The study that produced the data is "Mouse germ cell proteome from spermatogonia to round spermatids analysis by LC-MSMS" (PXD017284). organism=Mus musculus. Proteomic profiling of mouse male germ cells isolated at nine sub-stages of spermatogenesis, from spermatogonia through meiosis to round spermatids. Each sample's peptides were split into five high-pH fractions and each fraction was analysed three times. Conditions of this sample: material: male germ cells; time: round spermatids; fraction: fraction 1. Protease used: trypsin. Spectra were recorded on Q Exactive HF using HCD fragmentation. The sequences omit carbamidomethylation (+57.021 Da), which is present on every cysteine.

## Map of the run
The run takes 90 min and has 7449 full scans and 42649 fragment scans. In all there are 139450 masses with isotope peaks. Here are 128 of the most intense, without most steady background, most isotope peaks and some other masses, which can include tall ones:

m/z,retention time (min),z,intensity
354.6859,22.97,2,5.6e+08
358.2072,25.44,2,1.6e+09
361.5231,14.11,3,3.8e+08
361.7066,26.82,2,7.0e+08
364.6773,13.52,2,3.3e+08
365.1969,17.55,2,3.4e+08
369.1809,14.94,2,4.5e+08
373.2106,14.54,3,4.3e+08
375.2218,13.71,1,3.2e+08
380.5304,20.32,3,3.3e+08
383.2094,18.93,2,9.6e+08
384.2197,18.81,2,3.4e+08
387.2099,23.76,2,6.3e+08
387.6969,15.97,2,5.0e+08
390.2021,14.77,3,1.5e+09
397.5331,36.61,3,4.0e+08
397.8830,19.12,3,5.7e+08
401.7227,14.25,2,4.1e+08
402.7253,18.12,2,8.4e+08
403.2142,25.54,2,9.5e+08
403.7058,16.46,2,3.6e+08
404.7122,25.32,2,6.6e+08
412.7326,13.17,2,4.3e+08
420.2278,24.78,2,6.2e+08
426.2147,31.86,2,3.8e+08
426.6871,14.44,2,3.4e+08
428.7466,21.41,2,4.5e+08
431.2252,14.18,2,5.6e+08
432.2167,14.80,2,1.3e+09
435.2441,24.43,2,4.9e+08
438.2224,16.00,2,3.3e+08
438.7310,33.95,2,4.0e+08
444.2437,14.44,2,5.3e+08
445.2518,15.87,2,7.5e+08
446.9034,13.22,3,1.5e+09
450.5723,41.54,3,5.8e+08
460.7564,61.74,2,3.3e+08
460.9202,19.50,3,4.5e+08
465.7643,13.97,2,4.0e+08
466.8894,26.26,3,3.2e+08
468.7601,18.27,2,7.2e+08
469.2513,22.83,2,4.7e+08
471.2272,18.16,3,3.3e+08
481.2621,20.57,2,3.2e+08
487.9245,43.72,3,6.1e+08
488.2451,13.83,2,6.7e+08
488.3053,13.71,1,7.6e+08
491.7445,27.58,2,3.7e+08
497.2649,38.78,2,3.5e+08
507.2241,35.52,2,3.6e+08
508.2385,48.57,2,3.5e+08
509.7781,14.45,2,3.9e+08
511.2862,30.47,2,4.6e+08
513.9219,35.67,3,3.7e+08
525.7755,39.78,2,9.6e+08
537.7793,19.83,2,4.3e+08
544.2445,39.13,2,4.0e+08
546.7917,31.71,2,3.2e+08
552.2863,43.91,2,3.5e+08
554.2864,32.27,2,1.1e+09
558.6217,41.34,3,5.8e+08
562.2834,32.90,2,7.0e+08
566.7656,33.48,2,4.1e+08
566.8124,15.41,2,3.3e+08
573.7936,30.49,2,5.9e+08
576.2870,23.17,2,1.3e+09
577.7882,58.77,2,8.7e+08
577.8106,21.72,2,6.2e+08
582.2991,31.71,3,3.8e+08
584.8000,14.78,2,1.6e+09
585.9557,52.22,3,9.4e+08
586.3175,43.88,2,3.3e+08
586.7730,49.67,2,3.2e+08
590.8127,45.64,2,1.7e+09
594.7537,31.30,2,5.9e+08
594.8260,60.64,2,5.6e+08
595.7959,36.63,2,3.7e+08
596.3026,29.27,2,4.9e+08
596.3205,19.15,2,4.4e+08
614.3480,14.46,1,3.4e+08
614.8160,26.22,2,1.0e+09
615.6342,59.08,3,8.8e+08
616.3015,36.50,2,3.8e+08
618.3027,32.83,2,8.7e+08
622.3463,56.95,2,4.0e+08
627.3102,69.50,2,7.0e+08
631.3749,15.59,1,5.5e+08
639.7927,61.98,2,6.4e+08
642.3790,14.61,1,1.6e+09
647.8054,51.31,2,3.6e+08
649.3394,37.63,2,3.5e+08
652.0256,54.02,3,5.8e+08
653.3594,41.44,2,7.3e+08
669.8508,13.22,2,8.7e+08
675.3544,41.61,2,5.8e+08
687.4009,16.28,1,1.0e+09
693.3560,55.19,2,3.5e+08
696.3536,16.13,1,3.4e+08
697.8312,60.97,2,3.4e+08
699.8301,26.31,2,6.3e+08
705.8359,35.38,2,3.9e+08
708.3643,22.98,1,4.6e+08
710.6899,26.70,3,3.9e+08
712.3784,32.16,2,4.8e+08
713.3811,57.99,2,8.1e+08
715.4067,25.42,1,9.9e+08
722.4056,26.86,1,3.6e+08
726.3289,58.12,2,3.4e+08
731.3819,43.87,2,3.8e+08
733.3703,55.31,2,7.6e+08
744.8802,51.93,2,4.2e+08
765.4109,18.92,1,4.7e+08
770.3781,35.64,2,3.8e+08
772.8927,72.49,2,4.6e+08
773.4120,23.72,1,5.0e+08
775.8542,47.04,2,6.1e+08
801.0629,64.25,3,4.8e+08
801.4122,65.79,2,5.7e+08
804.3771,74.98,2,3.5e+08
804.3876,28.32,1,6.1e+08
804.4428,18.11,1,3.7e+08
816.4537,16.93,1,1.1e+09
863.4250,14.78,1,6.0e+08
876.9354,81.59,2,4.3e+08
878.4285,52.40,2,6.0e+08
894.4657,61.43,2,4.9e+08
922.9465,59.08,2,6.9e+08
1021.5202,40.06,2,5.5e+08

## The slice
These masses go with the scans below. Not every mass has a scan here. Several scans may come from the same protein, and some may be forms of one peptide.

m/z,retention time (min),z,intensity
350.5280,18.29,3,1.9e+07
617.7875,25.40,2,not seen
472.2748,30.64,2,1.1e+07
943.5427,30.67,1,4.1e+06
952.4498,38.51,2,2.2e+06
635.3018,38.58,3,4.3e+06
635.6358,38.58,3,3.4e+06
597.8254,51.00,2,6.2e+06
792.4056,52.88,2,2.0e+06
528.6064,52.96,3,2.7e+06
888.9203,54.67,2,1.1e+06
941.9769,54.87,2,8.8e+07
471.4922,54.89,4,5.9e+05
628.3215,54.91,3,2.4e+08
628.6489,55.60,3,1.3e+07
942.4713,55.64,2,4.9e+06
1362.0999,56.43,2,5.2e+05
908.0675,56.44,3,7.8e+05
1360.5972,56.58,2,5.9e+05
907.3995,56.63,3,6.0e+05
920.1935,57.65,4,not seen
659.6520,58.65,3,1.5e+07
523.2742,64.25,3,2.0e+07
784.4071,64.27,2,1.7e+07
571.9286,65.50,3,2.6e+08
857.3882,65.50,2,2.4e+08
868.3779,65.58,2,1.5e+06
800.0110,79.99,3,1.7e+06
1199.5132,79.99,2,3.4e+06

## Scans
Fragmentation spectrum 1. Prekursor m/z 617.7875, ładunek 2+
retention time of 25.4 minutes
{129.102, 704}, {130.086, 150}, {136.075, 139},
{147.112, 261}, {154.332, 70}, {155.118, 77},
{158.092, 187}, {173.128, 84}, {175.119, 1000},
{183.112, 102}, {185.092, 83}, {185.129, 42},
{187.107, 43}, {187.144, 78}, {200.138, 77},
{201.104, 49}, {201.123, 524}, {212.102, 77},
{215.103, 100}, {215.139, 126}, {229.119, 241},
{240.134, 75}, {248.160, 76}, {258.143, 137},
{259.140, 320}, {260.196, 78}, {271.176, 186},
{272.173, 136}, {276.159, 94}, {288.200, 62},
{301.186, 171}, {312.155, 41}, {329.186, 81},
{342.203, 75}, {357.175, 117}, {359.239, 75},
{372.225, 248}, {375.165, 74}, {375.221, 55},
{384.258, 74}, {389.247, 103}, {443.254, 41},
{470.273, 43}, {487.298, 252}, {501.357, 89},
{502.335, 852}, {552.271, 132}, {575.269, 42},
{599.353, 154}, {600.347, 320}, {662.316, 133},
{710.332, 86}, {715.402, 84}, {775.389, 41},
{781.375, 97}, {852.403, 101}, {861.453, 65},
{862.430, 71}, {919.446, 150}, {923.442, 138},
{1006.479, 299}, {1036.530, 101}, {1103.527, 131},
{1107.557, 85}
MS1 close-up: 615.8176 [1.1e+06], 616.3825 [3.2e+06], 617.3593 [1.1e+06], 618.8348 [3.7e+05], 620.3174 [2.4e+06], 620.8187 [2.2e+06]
Sequences that fit:
* MPSGSLSESSPR [strong, 90%]
Fragment assignments:
- 175.12: y1
- 272.17: y2
- 575.27: y5
- 662.32: y6
- 775.39: y7
- 862.43: y8
- 919.45: y9
- 1006.48: y10
- 1103.53: y11
- 552.27: y11++
- 158.09: y1-NH3
- 201.10: a2
- 240.13: internal GSL-H2O
- 258.14: internal GSL

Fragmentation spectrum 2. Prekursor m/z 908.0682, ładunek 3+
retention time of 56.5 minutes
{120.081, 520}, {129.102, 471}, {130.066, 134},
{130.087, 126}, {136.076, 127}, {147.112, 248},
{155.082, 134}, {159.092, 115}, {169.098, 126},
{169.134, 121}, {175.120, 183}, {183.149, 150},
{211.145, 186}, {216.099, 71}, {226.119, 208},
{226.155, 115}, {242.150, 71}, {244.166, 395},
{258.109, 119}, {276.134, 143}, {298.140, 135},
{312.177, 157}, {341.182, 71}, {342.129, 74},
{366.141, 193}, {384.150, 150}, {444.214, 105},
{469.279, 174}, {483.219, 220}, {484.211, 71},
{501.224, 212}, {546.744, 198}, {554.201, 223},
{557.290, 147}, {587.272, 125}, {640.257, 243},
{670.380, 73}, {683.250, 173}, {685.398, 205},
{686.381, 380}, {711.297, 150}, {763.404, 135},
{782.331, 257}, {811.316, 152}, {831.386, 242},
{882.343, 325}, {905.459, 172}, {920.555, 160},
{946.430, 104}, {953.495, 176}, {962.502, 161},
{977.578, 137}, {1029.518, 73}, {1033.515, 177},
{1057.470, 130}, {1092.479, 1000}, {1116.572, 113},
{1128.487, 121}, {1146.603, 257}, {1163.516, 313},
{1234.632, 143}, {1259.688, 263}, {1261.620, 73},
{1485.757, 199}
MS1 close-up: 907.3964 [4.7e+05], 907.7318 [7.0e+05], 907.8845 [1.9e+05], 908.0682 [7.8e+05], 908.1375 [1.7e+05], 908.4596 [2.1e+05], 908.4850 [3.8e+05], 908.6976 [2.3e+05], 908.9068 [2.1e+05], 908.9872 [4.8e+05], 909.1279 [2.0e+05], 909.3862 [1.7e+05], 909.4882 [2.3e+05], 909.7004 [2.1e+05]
Sequences that fit:
* EAGGSVPGGSPEDAAFQAPLAQESCCK via the M+2 peak [strong, 90%]
Fragment assignments:
- 147.11: y1
- 554.20: y4
- 683.25: y5
- 342.13: y5++
- 811.32: y6
- 882.34: y7
- 1092.48: y9
- 546.74: y9++
- 1163.52: y10
- 258.11: b3
- 501.22: b6
- 129.10: y1-H2O
- 130.09: y1-NH3
- 384.15: b5-H2O
- 483.22: b6-H2O
- 341.18: internal GSVP
- 120.08: immonium F

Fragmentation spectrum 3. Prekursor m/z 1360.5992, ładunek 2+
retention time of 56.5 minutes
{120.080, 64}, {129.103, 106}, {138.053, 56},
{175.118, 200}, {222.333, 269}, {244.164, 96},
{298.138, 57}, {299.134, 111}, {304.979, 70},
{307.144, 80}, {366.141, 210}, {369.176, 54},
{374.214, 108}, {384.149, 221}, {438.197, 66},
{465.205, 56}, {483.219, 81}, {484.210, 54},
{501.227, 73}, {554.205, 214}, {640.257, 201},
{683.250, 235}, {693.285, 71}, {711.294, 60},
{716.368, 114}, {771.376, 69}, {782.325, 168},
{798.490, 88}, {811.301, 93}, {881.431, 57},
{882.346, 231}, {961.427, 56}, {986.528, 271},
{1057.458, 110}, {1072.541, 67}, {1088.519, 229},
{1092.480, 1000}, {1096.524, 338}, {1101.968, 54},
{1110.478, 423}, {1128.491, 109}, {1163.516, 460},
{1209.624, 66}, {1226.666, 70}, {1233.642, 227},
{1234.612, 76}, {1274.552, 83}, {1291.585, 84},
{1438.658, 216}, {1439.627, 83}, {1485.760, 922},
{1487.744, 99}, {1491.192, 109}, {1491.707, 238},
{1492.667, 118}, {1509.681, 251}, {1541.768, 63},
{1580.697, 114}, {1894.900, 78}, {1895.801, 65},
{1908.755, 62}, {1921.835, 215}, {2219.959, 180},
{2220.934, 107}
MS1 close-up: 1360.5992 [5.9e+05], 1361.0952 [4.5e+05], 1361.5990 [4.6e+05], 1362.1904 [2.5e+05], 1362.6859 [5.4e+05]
Sequences that fit:
* EAGGSVPGGSPEDAAFQAPLAQESCCK [very strong, 99%]
Fragment assignments:
- 307.14: y2
- 554.21: y4
- 683.25: y5
- 811.30: y6
- 882.35: y7
- 1092.48: y9
- 1163.52: y10
- 1291.59: y11
- 1438.66: y12
- 1509.68: y13
- 1580.70: y14
- 1921.84: y17
- 961.43: y17++
- 2219.96: y21
- 1110.48: y21++
- 501.23: b6
- 129.10: y1-H2O
- 1274.55: y11-NH3
- 1492.67: y13-NH3
- 1101.97: y21-NH3++
- 384.15: b5-H2O
- 483.22: b6-H2O
- 299.13: internal PGGS
- 120.08: immonium F

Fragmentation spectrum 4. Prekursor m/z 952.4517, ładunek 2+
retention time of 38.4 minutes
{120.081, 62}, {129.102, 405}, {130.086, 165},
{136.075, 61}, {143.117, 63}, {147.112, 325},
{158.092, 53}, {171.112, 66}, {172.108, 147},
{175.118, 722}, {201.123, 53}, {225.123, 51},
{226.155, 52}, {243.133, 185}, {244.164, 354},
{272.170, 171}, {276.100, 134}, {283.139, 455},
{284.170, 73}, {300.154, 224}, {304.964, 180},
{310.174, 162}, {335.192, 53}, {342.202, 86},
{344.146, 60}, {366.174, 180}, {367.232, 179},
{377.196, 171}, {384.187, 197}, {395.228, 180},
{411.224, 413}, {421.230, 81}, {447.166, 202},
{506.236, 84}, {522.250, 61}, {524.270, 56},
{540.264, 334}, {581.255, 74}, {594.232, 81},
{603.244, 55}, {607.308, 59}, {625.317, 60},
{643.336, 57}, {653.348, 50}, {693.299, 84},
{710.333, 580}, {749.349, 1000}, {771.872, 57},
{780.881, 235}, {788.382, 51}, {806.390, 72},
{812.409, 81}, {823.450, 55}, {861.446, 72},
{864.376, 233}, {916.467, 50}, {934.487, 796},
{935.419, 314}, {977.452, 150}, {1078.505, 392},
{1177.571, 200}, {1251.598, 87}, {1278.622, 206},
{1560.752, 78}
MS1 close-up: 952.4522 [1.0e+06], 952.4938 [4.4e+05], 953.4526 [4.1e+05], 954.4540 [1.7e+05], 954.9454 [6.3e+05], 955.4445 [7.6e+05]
Sequences that fit:
* DDLPGQTVTLDPACHHK [very strong, 99%]
Fragment assignments:
- 147.11: y1
- 284.17: y2
- 421.23: y3
- 581.26: y4
- 749.35: y6
- 864.38: y7
- 977.45: y8
- 1078.51: y9
- 1177.57: y10
- 1278.62: y11
- 1560.75: y14
- 780.88: y14++
- 344.15: b3
- 129.10: y1-H2O
- 130.09: y1-NH3
- 771.87: y14-H2O++
- 283.14: internal PGQ
- 384.19: internal PGQT
- 603.24: internal PACHH

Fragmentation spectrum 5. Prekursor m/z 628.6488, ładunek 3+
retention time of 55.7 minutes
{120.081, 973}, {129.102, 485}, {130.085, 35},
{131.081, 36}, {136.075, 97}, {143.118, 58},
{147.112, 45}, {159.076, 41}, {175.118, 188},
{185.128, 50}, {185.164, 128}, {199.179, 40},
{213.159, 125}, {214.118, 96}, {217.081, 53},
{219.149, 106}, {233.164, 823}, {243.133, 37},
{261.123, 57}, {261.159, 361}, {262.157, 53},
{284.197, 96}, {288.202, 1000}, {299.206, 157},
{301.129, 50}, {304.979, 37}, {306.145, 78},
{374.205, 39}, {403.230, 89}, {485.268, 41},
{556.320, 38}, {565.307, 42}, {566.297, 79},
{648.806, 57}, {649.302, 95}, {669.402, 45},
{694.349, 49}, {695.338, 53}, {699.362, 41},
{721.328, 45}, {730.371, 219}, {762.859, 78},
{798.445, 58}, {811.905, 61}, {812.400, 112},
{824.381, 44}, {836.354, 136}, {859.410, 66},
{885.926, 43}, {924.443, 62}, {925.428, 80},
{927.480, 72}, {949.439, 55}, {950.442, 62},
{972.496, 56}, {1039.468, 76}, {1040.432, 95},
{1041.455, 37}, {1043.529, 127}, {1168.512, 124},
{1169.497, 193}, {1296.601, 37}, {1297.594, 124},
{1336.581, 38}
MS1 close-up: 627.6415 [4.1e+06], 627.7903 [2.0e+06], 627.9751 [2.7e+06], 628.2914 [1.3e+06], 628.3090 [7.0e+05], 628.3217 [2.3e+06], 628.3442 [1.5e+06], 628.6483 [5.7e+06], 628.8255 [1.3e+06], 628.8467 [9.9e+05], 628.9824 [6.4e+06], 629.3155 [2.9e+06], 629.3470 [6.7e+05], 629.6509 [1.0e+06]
Sequences that fit:
* IFVGGIKEDTEEYN(+0.98)LR [very strong, 99%]
Fragment assignments:
- 175.12: y1
- 288.20: y2
- 403.23: y3
- 566.30: y4
- 695.34: y5
- 824.38: y6
- 925.43: y7
- 1169.50: y9
- 1297.59: y10
- 649.30: y10++
- 762.86: y13++
- 812.40: y14++
- 885.93: y15++
- 261.16: b2
- 1043.53: b10-NH3
- 233.16: a2
- 214.12: internal VGG
- 217.08: internal DT
- 299.21: internal GIK
- 120.08: immonium F
- 136.08: immonium Y

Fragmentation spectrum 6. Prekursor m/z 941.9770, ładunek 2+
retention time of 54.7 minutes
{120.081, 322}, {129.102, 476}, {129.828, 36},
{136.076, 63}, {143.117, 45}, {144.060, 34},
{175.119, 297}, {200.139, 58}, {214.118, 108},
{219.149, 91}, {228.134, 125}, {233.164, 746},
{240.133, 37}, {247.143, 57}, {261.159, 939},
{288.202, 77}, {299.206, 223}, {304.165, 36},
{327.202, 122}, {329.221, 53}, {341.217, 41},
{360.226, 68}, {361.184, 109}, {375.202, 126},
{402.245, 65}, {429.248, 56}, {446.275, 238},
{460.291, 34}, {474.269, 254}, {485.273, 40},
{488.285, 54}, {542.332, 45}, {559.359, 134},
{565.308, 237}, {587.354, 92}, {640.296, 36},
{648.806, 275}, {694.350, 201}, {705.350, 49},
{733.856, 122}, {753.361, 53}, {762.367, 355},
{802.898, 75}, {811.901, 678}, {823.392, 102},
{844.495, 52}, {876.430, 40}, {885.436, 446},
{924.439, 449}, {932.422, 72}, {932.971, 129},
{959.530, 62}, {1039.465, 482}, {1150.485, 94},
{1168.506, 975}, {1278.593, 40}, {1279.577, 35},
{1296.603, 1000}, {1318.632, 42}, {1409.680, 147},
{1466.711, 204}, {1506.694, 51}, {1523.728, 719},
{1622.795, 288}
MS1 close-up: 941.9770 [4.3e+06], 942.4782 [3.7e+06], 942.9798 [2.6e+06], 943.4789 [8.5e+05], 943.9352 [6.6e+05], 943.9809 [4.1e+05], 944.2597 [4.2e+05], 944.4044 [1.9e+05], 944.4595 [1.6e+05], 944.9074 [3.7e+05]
Relative to scan 5, this peptide measures about 0.99 Da lighter. Shared peaks include scan 5's b2, y1 and y2. Moved by the same mass: scan 5's y3 to 402.25, y4 to 565.31, y5 to 694.35, y6 to 823.39, y7 to 924.44.
Sequences that fit:
* IFVGGIKEDTEEYNLR [very strong, 99%]
Fragment assignments:
- 175.12: y1
- 288.20: y2
- 402.25: y3
- 565.31: y4
- 694.35: y5
- 823.39: y6
- 924.44: y7
- 1039.47: y8
- 1168.51: y9
- 1296.60: y10
- 648.81: y10++
- 1409.68: y11
- 705.35: y11++
- 1466.71: y12
- 733.86: y12++
- 1523.73: y13
- 762.37: y13++
- 1622.80: y14
- 811.90: y14++
- 885.44: y15++
- 261.16: b2
- 360.23: b3
- 474.27: b5
- 587.35: b6
- 844.50: b8
- 1278.59: y10-H2O
- 1279.58: y10-NH3
- 640.30: y10-NH3++
- 1506.69: y13-NH3
- 753.36: y13-H2O++
- 802.90: y14-H2O++
- 876.43: y15-H2O++
- 233.16: a2
- 446.28: a5
- 559.36: a6
- 932.97: p-H2O++
- 200.14: internal NL-CO
- 214.12: internal VGG
- 219.15: internal FV-CO
- 228.13: internal NL
- 247.14: internal FV
- 299.21: internal GIK
- 304.17: internal FVG
- 327.20: internal VGGI
- 361.18: internal FVGG
- 120.08: immonium F
- 136.08: immonium Y

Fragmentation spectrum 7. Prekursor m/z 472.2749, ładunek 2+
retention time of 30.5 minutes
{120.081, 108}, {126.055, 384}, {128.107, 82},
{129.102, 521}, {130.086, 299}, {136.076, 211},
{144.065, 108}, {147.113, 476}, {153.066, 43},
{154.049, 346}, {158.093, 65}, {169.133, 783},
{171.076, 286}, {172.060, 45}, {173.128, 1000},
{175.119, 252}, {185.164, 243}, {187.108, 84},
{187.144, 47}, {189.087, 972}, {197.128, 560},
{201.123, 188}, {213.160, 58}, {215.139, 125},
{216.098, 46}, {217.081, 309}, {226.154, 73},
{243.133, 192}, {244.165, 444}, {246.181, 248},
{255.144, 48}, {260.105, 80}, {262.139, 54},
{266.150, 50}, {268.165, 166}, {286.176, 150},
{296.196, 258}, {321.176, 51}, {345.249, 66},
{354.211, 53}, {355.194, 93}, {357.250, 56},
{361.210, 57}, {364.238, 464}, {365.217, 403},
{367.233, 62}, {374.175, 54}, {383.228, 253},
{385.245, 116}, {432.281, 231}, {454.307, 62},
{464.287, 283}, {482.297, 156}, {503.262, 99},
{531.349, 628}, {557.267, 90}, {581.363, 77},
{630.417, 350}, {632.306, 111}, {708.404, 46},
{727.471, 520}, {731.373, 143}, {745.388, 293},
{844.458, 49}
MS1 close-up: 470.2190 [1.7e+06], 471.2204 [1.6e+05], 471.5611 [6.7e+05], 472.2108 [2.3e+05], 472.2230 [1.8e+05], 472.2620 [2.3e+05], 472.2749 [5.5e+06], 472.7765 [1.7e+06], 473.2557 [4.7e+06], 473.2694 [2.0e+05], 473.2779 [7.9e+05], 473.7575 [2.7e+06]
Sequences that fit:
* SEPVVSVVK [very strong, 99%]
Fragment assignments:
- 147.11: y1
- 246.18: y2
- 345.25: y3
- 432.28: y4
- 531.35: y5
- 630.42: y6
- 727.47: y7
- 364.24: y7++
- 217.08: b2
- 129.10: y1-H2O
- 130.09: y1-NH3
- 189.09: a2
- 268.17: internal VVS-H2O
- 286.18: internal VVS
- 296.20: internal PVV
- 383.23: internal PVVS
- 385.25: internal VVSV
- 482.30: internal PVVSV
- 581.36: internal PVVSVV

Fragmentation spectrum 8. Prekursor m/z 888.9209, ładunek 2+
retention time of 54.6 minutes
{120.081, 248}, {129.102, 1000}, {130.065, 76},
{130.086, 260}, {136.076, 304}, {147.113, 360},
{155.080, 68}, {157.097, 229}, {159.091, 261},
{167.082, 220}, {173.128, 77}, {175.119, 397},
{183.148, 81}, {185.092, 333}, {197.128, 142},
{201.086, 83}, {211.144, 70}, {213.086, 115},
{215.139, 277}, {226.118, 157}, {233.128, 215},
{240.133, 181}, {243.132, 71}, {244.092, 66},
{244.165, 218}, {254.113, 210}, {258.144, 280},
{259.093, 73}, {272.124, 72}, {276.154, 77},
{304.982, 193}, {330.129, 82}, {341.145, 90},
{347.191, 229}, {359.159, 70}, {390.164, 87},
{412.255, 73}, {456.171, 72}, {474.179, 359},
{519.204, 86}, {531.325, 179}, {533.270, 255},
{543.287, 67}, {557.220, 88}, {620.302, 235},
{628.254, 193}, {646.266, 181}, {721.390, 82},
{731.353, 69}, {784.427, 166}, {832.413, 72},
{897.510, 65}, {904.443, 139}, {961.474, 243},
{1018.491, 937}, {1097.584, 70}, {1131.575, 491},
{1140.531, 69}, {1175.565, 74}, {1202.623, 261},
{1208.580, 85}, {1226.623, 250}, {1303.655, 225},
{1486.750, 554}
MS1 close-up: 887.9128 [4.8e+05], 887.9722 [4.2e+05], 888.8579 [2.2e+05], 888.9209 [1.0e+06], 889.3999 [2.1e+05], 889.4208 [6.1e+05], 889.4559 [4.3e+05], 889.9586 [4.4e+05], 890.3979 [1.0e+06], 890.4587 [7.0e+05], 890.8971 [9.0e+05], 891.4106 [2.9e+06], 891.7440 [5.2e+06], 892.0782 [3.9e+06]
Sequences that fit:
* PSSSDTALGGGGGLSWAEK [very strong, 99%]
Fragment assignments:
- 147.11: y1
- 276.15: y2
- 347.19: y3
- 533.27: y4
- 620.30: y5
- 904.44: y9
- 961.47: y10
- 1018.49: y11
- 1131.58: y12
- 1202.62: y13
- 1303.66: y14
- 185.09: b2
- 272.12: b3
- 359.16: b4
- 474.18: b5
- 646.27: b7
- 129.10: y1-H2O
- 130.09: y1-NH3
- 258.14: y2-H2O
- 167.08: b2-H2O
- 254.11: b3-H2O
- 341.15: b4-H2O
- 456.17: b5-H2O
- 557.22: b6-H2O
- 628.25: b7-H2O
- 157.10: a2
- 201.09: internal AE
- 159.09: immonium W
Likely co-fragmented peptide: YKPYEEALLQAEAPR (2+, m/z 889.46): y1 175.12, y5 543.29, y7 784.43, y8 897.51, y13 1486.75

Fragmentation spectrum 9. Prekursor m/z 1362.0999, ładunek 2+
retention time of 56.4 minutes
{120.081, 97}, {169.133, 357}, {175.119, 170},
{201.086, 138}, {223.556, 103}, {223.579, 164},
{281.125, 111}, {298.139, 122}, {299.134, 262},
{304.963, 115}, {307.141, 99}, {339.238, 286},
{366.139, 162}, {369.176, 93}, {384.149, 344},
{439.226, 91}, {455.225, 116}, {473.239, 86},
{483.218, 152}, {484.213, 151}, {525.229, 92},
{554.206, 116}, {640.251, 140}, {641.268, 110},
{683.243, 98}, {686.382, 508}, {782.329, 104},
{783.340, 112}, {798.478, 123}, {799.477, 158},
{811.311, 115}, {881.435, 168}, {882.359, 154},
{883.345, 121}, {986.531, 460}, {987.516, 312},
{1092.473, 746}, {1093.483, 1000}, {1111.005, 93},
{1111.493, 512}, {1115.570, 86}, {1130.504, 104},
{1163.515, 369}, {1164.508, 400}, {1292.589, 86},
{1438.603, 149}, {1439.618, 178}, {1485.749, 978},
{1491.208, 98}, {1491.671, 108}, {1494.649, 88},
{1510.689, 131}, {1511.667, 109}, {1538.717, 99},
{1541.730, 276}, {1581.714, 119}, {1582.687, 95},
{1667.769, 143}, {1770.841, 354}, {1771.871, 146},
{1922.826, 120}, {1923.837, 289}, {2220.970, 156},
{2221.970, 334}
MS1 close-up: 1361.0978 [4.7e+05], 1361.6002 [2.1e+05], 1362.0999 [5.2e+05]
Sequences that fit:
* EAGGSVPGGSPEDAAFQ(+0.98)APLAQESCCK via the M+2 peak [strong, 85%]
Fragment assignments:
- 307.14: y2
- 554.21: y4
- 683.24: y5
- 811.31: y6
- 882.36: y7
- 1092.47: y9
- 1163.52: y10
- 1439.62: y12
- 1510.69: y13
- 1581.71: y14
- 1922.83: y17
- 2220.97: y21
- 201.09: b2
- 384.15: b5-H2O
- 483.22: b6-H2O
- 298.14: internal Q(+0.98)AP
- 299.13: internal PGGS
- 525.23: internal PGGSPE
- 120.08: immonium F
- 1093.48: y9 13C
- 1164.51: y10 13C
- 1923.84: y17 13C
- 2221.97: y21 13C

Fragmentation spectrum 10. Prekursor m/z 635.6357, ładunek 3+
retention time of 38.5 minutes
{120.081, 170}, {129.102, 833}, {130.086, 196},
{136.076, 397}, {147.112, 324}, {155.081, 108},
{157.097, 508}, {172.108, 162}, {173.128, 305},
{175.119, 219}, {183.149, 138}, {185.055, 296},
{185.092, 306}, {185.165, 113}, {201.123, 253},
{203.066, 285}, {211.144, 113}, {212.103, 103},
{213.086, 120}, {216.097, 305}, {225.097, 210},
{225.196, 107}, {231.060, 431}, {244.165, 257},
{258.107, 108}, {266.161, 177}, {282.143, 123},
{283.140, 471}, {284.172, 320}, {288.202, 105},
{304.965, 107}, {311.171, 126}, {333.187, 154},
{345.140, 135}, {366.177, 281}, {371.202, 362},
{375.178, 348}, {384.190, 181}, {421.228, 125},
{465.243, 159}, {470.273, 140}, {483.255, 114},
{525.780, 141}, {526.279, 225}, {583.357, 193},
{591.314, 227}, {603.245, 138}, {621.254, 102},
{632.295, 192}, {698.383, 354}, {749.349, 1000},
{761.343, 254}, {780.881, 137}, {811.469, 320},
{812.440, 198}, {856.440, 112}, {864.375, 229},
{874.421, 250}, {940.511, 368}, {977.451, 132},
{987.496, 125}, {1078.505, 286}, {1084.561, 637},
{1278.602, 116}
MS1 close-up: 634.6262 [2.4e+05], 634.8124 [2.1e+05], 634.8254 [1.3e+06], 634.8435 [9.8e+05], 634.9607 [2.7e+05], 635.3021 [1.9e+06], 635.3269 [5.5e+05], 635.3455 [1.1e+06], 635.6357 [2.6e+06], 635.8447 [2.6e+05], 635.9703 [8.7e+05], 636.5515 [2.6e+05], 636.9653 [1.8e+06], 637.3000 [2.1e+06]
Sequences that fit:
* DDLPGQTVTLDPACHHK via the M+1 peak [very strong, 99%]
Fragment assignments:
- 147.11: y1
- 284.17: y2
- 421.23: y3
- 749.35: y6
- 375.18: y6++
- 864.38: y7
- 977.45: y8
- 1078.51: y9
- 780.88: y14++
- 231.06: b2
- 129.10: y1-H2O
- 130.09: y1-NH3
- 266.16: y2-H2O
- 203.07: a2
- 283.14: internal PGQ
- 483.26: internal PGQTV
- 603.25: internal PACHH

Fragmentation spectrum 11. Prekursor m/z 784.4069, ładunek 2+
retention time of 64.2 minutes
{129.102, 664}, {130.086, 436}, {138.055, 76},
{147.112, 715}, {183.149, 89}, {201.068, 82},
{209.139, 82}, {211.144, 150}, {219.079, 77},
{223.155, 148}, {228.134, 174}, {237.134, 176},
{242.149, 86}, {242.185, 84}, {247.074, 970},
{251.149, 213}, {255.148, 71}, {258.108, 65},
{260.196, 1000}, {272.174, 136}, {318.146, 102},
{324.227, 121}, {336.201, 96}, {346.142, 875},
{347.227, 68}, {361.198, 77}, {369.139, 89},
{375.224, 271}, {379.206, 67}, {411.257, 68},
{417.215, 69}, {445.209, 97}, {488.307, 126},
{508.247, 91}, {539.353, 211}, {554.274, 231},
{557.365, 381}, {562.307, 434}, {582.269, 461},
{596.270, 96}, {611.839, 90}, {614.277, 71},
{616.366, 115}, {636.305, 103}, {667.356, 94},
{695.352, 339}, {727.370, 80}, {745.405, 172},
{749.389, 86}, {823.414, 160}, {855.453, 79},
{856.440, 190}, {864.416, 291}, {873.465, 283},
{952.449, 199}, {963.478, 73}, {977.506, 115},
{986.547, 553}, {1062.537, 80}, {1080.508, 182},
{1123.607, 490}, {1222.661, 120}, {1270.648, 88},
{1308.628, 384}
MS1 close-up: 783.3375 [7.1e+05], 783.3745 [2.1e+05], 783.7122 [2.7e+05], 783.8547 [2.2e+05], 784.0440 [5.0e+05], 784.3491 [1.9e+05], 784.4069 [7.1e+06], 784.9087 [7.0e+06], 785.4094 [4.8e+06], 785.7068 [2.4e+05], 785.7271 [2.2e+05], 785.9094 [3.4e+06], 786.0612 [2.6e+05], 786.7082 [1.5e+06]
Sequences that fit:
* MDVVHLQEQLDLK [very strong, 99%]
Fragment assignments:
- 147.11: y1
- 260.20: y2
- 375.22: y3
- 488.31: y4
- 616.37: y5
- 745.41: y6
- 873.47: y7
- 986.55: y8
- 1123.61: y9
- 562.31: y9++
- 611.84: y10++
- 247.07: b2
- 346.14: b3
- 445.21: b4
- 582.27: b5
- 695.35: b6
- 823.41: b7
- 952.45: b8
- 1080.51: b9
- 1308.63: b11
- 129.10: y1-H2O
- 130.09: y1-NH3
- 242.19: y2-H2O
- 855.45: y7-H2O
- 856.44: y7-NH3
- 219.08: a2
- 318.15: a3
- 417.22: a4
- 554.27: a5
- 667.36: a6
- 209.14: internal VH-CO
- 223.16: internal HL-CO
- 237.13: internal VH
- 242.15: internal LQ
- 251.15: internal HL
- 258.11: internal QE
- 336.20: internal VVH
- 379.21: internal HLQ
- 508.25: internal HLQE

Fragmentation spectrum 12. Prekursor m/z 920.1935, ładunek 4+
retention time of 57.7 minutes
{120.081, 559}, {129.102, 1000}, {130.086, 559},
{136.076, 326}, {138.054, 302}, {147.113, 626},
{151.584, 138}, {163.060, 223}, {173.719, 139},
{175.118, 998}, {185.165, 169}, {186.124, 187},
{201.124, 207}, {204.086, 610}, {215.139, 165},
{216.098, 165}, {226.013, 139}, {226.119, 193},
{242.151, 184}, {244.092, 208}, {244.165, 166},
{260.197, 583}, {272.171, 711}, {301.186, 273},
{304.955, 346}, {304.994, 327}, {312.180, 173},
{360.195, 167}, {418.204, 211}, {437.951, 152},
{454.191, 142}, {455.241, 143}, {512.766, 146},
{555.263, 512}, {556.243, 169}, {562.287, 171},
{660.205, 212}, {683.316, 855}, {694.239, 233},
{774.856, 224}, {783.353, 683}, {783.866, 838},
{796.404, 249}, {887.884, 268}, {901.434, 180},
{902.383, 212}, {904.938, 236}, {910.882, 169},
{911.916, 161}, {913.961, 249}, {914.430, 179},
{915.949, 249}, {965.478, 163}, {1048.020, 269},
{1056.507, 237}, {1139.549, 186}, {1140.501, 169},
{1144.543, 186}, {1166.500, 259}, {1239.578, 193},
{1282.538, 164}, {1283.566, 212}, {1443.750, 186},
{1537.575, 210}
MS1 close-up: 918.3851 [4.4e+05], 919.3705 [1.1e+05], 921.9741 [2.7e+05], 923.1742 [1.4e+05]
Sequences that fit:
* EN(+0.98)GSGHEAPLQLRPPLEPSTPGSGQDDLIQHQDR via the M+1 peak [moderate, 75%]
* ENGSGHEAPLQ(+0.98)LRPPLEPSTPGSGQDDLIQHQDR via the M+1 peak [very weak, 5%]
* ENGSGHEAPLQLRPPLEPSTPGSGQ(+0.98)DDLIQHQDR via the M+1 peak [very weak, 5%]
Fragment assignments (best match):
- 175.12: y1
- 418.20: y3
- 555.26: y4
- 683.32: y5
- 796.40: y6
- 455.24: y7++
- 512.77: y8++
- 1139.55: y9
- 965.48: y26+++
- 913.96: b17++
- 1056.51: b20++
- 774.86: y14-NH3++
- 694.24: b7-H2O
- 904.94: b17-H2O++
- 1048.02: b20-NH3++

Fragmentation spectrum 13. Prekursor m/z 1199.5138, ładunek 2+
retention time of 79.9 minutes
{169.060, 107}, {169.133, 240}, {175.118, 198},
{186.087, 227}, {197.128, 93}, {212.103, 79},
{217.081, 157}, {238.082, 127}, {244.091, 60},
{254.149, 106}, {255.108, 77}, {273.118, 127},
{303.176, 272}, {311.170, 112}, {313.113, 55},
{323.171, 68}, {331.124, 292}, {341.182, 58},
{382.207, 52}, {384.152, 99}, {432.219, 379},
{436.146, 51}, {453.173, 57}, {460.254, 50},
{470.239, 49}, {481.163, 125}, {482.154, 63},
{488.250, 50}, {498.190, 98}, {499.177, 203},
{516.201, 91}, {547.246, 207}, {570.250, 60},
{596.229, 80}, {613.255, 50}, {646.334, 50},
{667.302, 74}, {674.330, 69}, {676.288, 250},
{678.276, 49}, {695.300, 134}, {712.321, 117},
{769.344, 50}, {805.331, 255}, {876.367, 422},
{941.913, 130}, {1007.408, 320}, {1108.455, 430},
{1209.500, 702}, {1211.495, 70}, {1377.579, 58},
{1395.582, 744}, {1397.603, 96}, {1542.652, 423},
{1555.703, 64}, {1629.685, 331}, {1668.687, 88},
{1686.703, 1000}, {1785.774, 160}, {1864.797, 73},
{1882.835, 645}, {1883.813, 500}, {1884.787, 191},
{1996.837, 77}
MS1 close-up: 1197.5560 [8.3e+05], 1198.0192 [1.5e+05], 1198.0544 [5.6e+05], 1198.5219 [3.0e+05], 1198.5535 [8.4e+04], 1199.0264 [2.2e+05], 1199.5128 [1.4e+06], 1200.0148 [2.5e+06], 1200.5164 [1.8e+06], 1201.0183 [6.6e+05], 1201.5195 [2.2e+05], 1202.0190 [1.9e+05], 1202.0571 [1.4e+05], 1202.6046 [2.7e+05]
Sequences that fit:
* GQSENPVGSFWTTMAEEDEQR [very strong, 99%]
Fragment assignments:
- 175.12: y1
- 303.18: y2
- 432.22: y3
- 547.25: y4
- 676.29: y5
- 805.33: y6
- 876.37: y7
- 1007.41: y8
- 1108.46: y9
- 1209.50: y10
- 1395.58: y11
- 1542.65: y12
- 1629.69: y13
- 1686.70: y14
- 1785.77: y15
- 1882.84: y16
- 941.91: y16++
- 186.09: b2
- 273.12: b3
- 516.20: b5
- 613.26: b6
- 712.32: b7
- 769.34: b8
- 1377.58: y11-H2O
- 1668.69: y14-H2O
- 1864.80: y16-H2O
- 169.06: b2-NH3
- 255.11: b3-H2O
- 384.15: b4-H2O
- 498.19: b5-H2O
- 499.18: b5-NH3
- 596.23: b6-NH3
- 695.30: b7-NH3
- 169.13: internal PV-CO
- 197.13: internal PV
- 212.10: internal NP
- 217.08: internal SE
- 244.09: internal EN
- 254.15: internal PVG
- 311.17: internal NPV
- 313.11: internal SEN-H2O
- 331.12: internal SEN
- 341.18: internal PVGS
- 488.25: internal PVGSF
- 674.33: internal PVGSFW

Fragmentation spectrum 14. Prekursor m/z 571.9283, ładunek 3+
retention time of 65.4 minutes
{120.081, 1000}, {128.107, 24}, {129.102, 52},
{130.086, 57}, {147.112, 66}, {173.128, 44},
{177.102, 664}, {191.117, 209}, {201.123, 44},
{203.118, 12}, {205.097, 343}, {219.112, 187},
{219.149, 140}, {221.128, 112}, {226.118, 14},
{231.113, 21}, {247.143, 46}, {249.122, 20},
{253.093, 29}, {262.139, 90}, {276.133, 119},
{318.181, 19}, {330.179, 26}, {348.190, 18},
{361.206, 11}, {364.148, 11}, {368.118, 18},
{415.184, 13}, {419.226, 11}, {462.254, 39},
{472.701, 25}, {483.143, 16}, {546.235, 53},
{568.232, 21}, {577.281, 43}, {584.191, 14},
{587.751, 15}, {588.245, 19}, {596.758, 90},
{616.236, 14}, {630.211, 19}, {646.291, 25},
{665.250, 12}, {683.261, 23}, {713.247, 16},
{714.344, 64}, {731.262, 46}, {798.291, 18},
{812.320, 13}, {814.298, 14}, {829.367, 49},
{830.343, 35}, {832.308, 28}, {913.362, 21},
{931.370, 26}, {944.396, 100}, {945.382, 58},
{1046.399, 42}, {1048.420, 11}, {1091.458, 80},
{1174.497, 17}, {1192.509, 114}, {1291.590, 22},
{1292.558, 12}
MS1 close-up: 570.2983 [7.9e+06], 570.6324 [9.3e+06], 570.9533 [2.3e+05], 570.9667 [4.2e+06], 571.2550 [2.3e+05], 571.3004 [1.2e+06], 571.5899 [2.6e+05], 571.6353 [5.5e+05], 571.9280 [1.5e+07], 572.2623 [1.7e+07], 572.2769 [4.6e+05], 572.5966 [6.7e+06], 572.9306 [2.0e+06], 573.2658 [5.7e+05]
Sequences that fit:
* GFAFVTFDDHDTVDK [very strong, 99%]
Fragment assignments:
- 147.11: y1
- 262.14: y2
- 361.21: y3
- 462.25: y4
- 577.28: y5
- 714.34: y6
- 829.37: y7
- 415.18: y7++
- 944.40: y8
- 472.70: y8++
- 1091.46: y9
- 546.24: y9++
- 1192.51: y10
- 596.76: y10++
- 646.29: y11++
- 205.10: b2
- 276.13: b3
- 129.10: y1-H2O
- 130.09: y1-NH3
- 1174.50: y10-H2O
- 587.75: y10-H2O++
- 588.25: y10-NH3++
- 177.10: a2
- 173.13: internal VT-CO
- 191.12: internal FA-CO
- 201.12: internal VT
- 219.11: internal FA
- 219.15: internal FV-CO
- 221.13: internal TF-CO
- 231.11: internal TF-H2O
- 247.14: internal FV
- 249.12: internal TF
- 253.09: internal DH
- 318.18: internal AFV
- 330.18: internal FVT-H2O
- 348.19: internal FVT
- 364.15: internal TFD
- 368.12: internal DDH
- 419.23: internal AFVT
- 483.14: internal DDHD
- 120.08: immonium F

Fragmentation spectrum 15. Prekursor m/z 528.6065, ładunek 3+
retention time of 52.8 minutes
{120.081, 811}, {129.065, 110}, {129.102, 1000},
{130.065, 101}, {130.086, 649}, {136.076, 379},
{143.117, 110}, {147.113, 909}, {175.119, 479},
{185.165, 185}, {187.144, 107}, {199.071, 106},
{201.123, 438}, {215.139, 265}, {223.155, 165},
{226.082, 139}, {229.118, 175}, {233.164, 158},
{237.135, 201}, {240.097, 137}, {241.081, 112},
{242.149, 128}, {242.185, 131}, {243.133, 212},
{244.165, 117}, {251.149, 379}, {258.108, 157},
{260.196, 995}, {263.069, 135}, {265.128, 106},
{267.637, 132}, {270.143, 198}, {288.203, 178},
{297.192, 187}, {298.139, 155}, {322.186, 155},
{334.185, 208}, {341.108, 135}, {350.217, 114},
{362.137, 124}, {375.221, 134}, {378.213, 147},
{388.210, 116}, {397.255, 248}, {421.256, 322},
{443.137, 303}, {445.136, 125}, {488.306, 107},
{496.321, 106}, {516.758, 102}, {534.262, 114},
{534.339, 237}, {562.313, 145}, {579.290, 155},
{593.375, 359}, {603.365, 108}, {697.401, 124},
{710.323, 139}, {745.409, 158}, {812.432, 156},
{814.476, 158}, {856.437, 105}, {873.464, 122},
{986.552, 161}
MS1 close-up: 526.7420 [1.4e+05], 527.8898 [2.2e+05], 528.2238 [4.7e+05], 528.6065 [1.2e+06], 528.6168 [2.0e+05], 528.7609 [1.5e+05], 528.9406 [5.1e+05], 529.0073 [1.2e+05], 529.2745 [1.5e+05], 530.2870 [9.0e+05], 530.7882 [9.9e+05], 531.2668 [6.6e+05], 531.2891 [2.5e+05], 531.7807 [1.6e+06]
Compared with scan 11, this peptide measures about 16.00 Da heavier. Shared peaks include that scan's y1, y2, y3, y4, y6, y7, y8 and y9++. Shifted by that mass: that scan's b2 to 263.07, b3 to 362.14.
Sequences that fit:
* M(+15.99)DVVHLQEQLDLK [very strong, 99%]
Fragment assignments:
- 147.11: y1
- 260.20: y2
- 375.22: y3
- 488.31: y4
- 745.41: y6
- 873.46: y7
- 986.55: y8
- 562.31: y9++
- 263.07: b2
- 362.14: b3
- 129.10: y1-H2O
- 130.09: y1-NH3
- 242.19: y2-H2O
- 856.44: y7-NH3
- 199.07: b2-CH4SO
- 298.14: b3-CH4SO
- 534.26: b5-CH4SO
- 350.22: internal VHL

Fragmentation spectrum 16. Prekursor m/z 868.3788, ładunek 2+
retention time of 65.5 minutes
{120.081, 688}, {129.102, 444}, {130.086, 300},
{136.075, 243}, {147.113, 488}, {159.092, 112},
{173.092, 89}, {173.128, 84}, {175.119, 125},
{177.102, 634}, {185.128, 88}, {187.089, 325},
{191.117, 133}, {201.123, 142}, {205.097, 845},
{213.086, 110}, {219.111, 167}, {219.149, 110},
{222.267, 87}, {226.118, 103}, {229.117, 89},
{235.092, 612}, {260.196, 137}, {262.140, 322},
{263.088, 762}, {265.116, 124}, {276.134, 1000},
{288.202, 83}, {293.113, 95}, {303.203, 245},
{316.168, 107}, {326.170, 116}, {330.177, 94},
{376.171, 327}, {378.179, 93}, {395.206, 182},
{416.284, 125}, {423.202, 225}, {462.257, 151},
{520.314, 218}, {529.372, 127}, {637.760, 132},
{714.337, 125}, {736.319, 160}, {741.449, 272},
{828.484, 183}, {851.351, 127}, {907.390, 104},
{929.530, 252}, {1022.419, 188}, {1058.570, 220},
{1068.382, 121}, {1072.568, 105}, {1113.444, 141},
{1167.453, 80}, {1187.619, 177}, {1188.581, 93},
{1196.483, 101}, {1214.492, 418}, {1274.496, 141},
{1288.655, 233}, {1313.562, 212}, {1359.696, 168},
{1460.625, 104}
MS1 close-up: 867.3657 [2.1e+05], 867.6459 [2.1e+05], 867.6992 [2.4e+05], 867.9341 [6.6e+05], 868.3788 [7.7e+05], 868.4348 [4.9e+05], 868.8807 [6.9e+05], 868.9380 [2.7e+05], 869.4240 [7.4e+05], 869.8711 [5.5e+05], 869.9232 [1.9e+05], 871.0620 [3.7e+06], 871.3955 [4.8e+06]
Against scan 14, the neutral mass is about 21.98 Da heavier. Recurring here: scan 14's b2, b3, y1, y2 and y4. Moved by the same mass: that scan's y6 to 736.32, y7 to 851.35, y9 to 1113.44, y10 to 1214.49.
Sequences that fit:
* GFAFVTFDDHDTVDK, carrying a sodium ion in place of a proton (+21.982 Da) at an undetermined site [strong, 90%]
Fragment assignments:
- 147.11: y1
- 262.14: y2
- 462.26: y4
- 736.32: y6
- 851.35: y7
- 1113.44: y9
- 1214.49: y10
- 1313.56: y11
- 1460.63: y12
- 205.10: b2
- 276.13: b3
- 423.20: b4
- 1274.50: b11
- 637.76: b11++
- 129.10: y1-H2O
- 130.09: y1-NH3
- 1196.48: y10-H2O
- 187.09: b2-H2O
- 177.10: a2
- 395.21: a4
- 173.13: internal VT-CO
- 191.12: internal FA-CO
- 201.12: internal VT
- 219.11: internal FA
- 120.08: immonium F

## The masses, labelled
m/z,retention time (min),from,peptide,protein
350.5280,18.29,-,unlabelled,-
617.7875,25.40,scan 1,MPSGSLSESSPR,-
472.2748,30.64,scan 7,SEPVVSVVK,Ckap2
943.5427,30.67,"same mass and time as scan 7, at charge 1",SEPVVSVVK,Ckap2
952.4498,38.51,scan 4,DDLPGQTVTLDPACHHK,Ckap2
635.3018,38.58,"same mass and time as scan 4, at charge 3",DDLPGQTVTLDPACHHK,Ckap2
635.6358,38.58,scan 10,DDLPGQTVTLDPACHHK via the M+1 peak,Ckap2
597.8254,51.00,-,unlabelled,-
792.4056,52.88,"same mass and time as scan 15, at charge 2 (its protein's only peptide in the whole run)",M(+15.99)DVVHLQEQLDLK,Dnali1 (rests on one peptide)
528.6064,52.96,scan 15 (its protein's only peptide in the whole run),M(+15.99)DVVHLQEQLDLK,Dnali1 (rests on one peptide)
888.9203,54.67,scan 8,PSSSDTALGGGGGLSWAEK,Cdk13
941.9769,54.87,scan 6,IFVGGIKEDTEEYNLR,Hnrnpa3
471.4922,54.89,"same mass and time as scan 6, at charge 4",IFVGGIKEDTEEYNLR,Hnrnpa3
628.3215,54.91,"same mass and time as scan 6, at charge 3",IFVGGIKEDTEEYNLR,Hnrnpa3
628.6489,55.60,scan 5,IFVGGIKEDTEEYN(+0.98)LR,Hnrnpa3
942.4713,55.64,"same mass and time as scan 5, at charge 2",IFVGGIKEDTEEYN(+0.98)LR,Hnrnpa3
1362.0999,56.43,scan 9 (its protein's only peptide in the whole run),EAGGSVPGGSPEDAAFQ(+0.98)APLAQESCCK via the M+2 peak,Tesmin (rests on one peptide)
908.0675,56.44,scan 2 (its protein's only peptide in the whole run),EAGGSVPGGSPEDAAFQAPLAQESCCK via the M+2 peak,Tesmin (rests on one peptide)
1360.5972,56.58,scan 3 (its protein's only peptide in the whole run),EAGGSVPGGSPEDAAFQAPLAQESCCK,Tesmin (rests on one peptide)
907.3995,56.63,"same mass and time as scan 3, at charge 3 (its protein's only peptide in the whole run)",EAGGSVPGGSPEDAAFQAPLAQESCCK,Tesmin (rests on one peptide)
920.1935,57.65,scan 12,EN(+0.98)GSGHEAPLQLRPPLEPSTPGSGQDDLIQHQDR via the M+1 peak (uncertain),Cdk13
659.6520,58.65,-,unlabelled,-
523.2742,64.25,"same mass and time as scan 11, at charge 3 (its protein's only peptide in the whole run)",MDVVHLQEQLDLK,Dnali1 (rests on one peptide)
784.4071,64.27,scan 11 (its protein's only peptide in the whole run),MDVVHLQEQLDLK,Dnali1 (rests on one peptide)
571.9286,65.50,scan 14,GFAFVTFDDHDTVDK,Hnrnpa3
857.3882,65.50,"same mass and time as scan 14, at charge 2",GFAFVTFDDHDTVDK,Hnrnpa3
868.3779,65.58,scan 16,GFAFVTFDDHDTVDK with a sodium ion in place of a proton (+21.982 Da); the site is not settled,Hnrnpa3
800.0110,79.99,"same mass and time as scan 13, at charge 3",GQSENPVGSFWTTMAEEDEQR,Ckap2
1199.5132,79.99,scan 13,GQSENPVGSFWTTMAEEDEQR,Ckap2

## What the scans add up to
- Scans 4, 7, 10 and 13: 3 peptides of Cytoskeleton-associated protein 2 (Ckap2, Q3V1H1). These scans cover residues 132-148, 290-298 and 386-406 of its 664 residues.
- Scans 5, 6, 14 and 16: 2 peptides of Heterogeneous nuclear ribonucleoprotein A3 (Hnrnpa3, Q8BG05). These scans cover residues 128-143 and 168-182 of its 379 residues.
- Scans 8 and 12: 2 peptides of Cyclin-dependent kinase 13 (Cdk13, Q69ZA1). These scans cover residues 2-20 and 1206-1239 of its 1511 residues.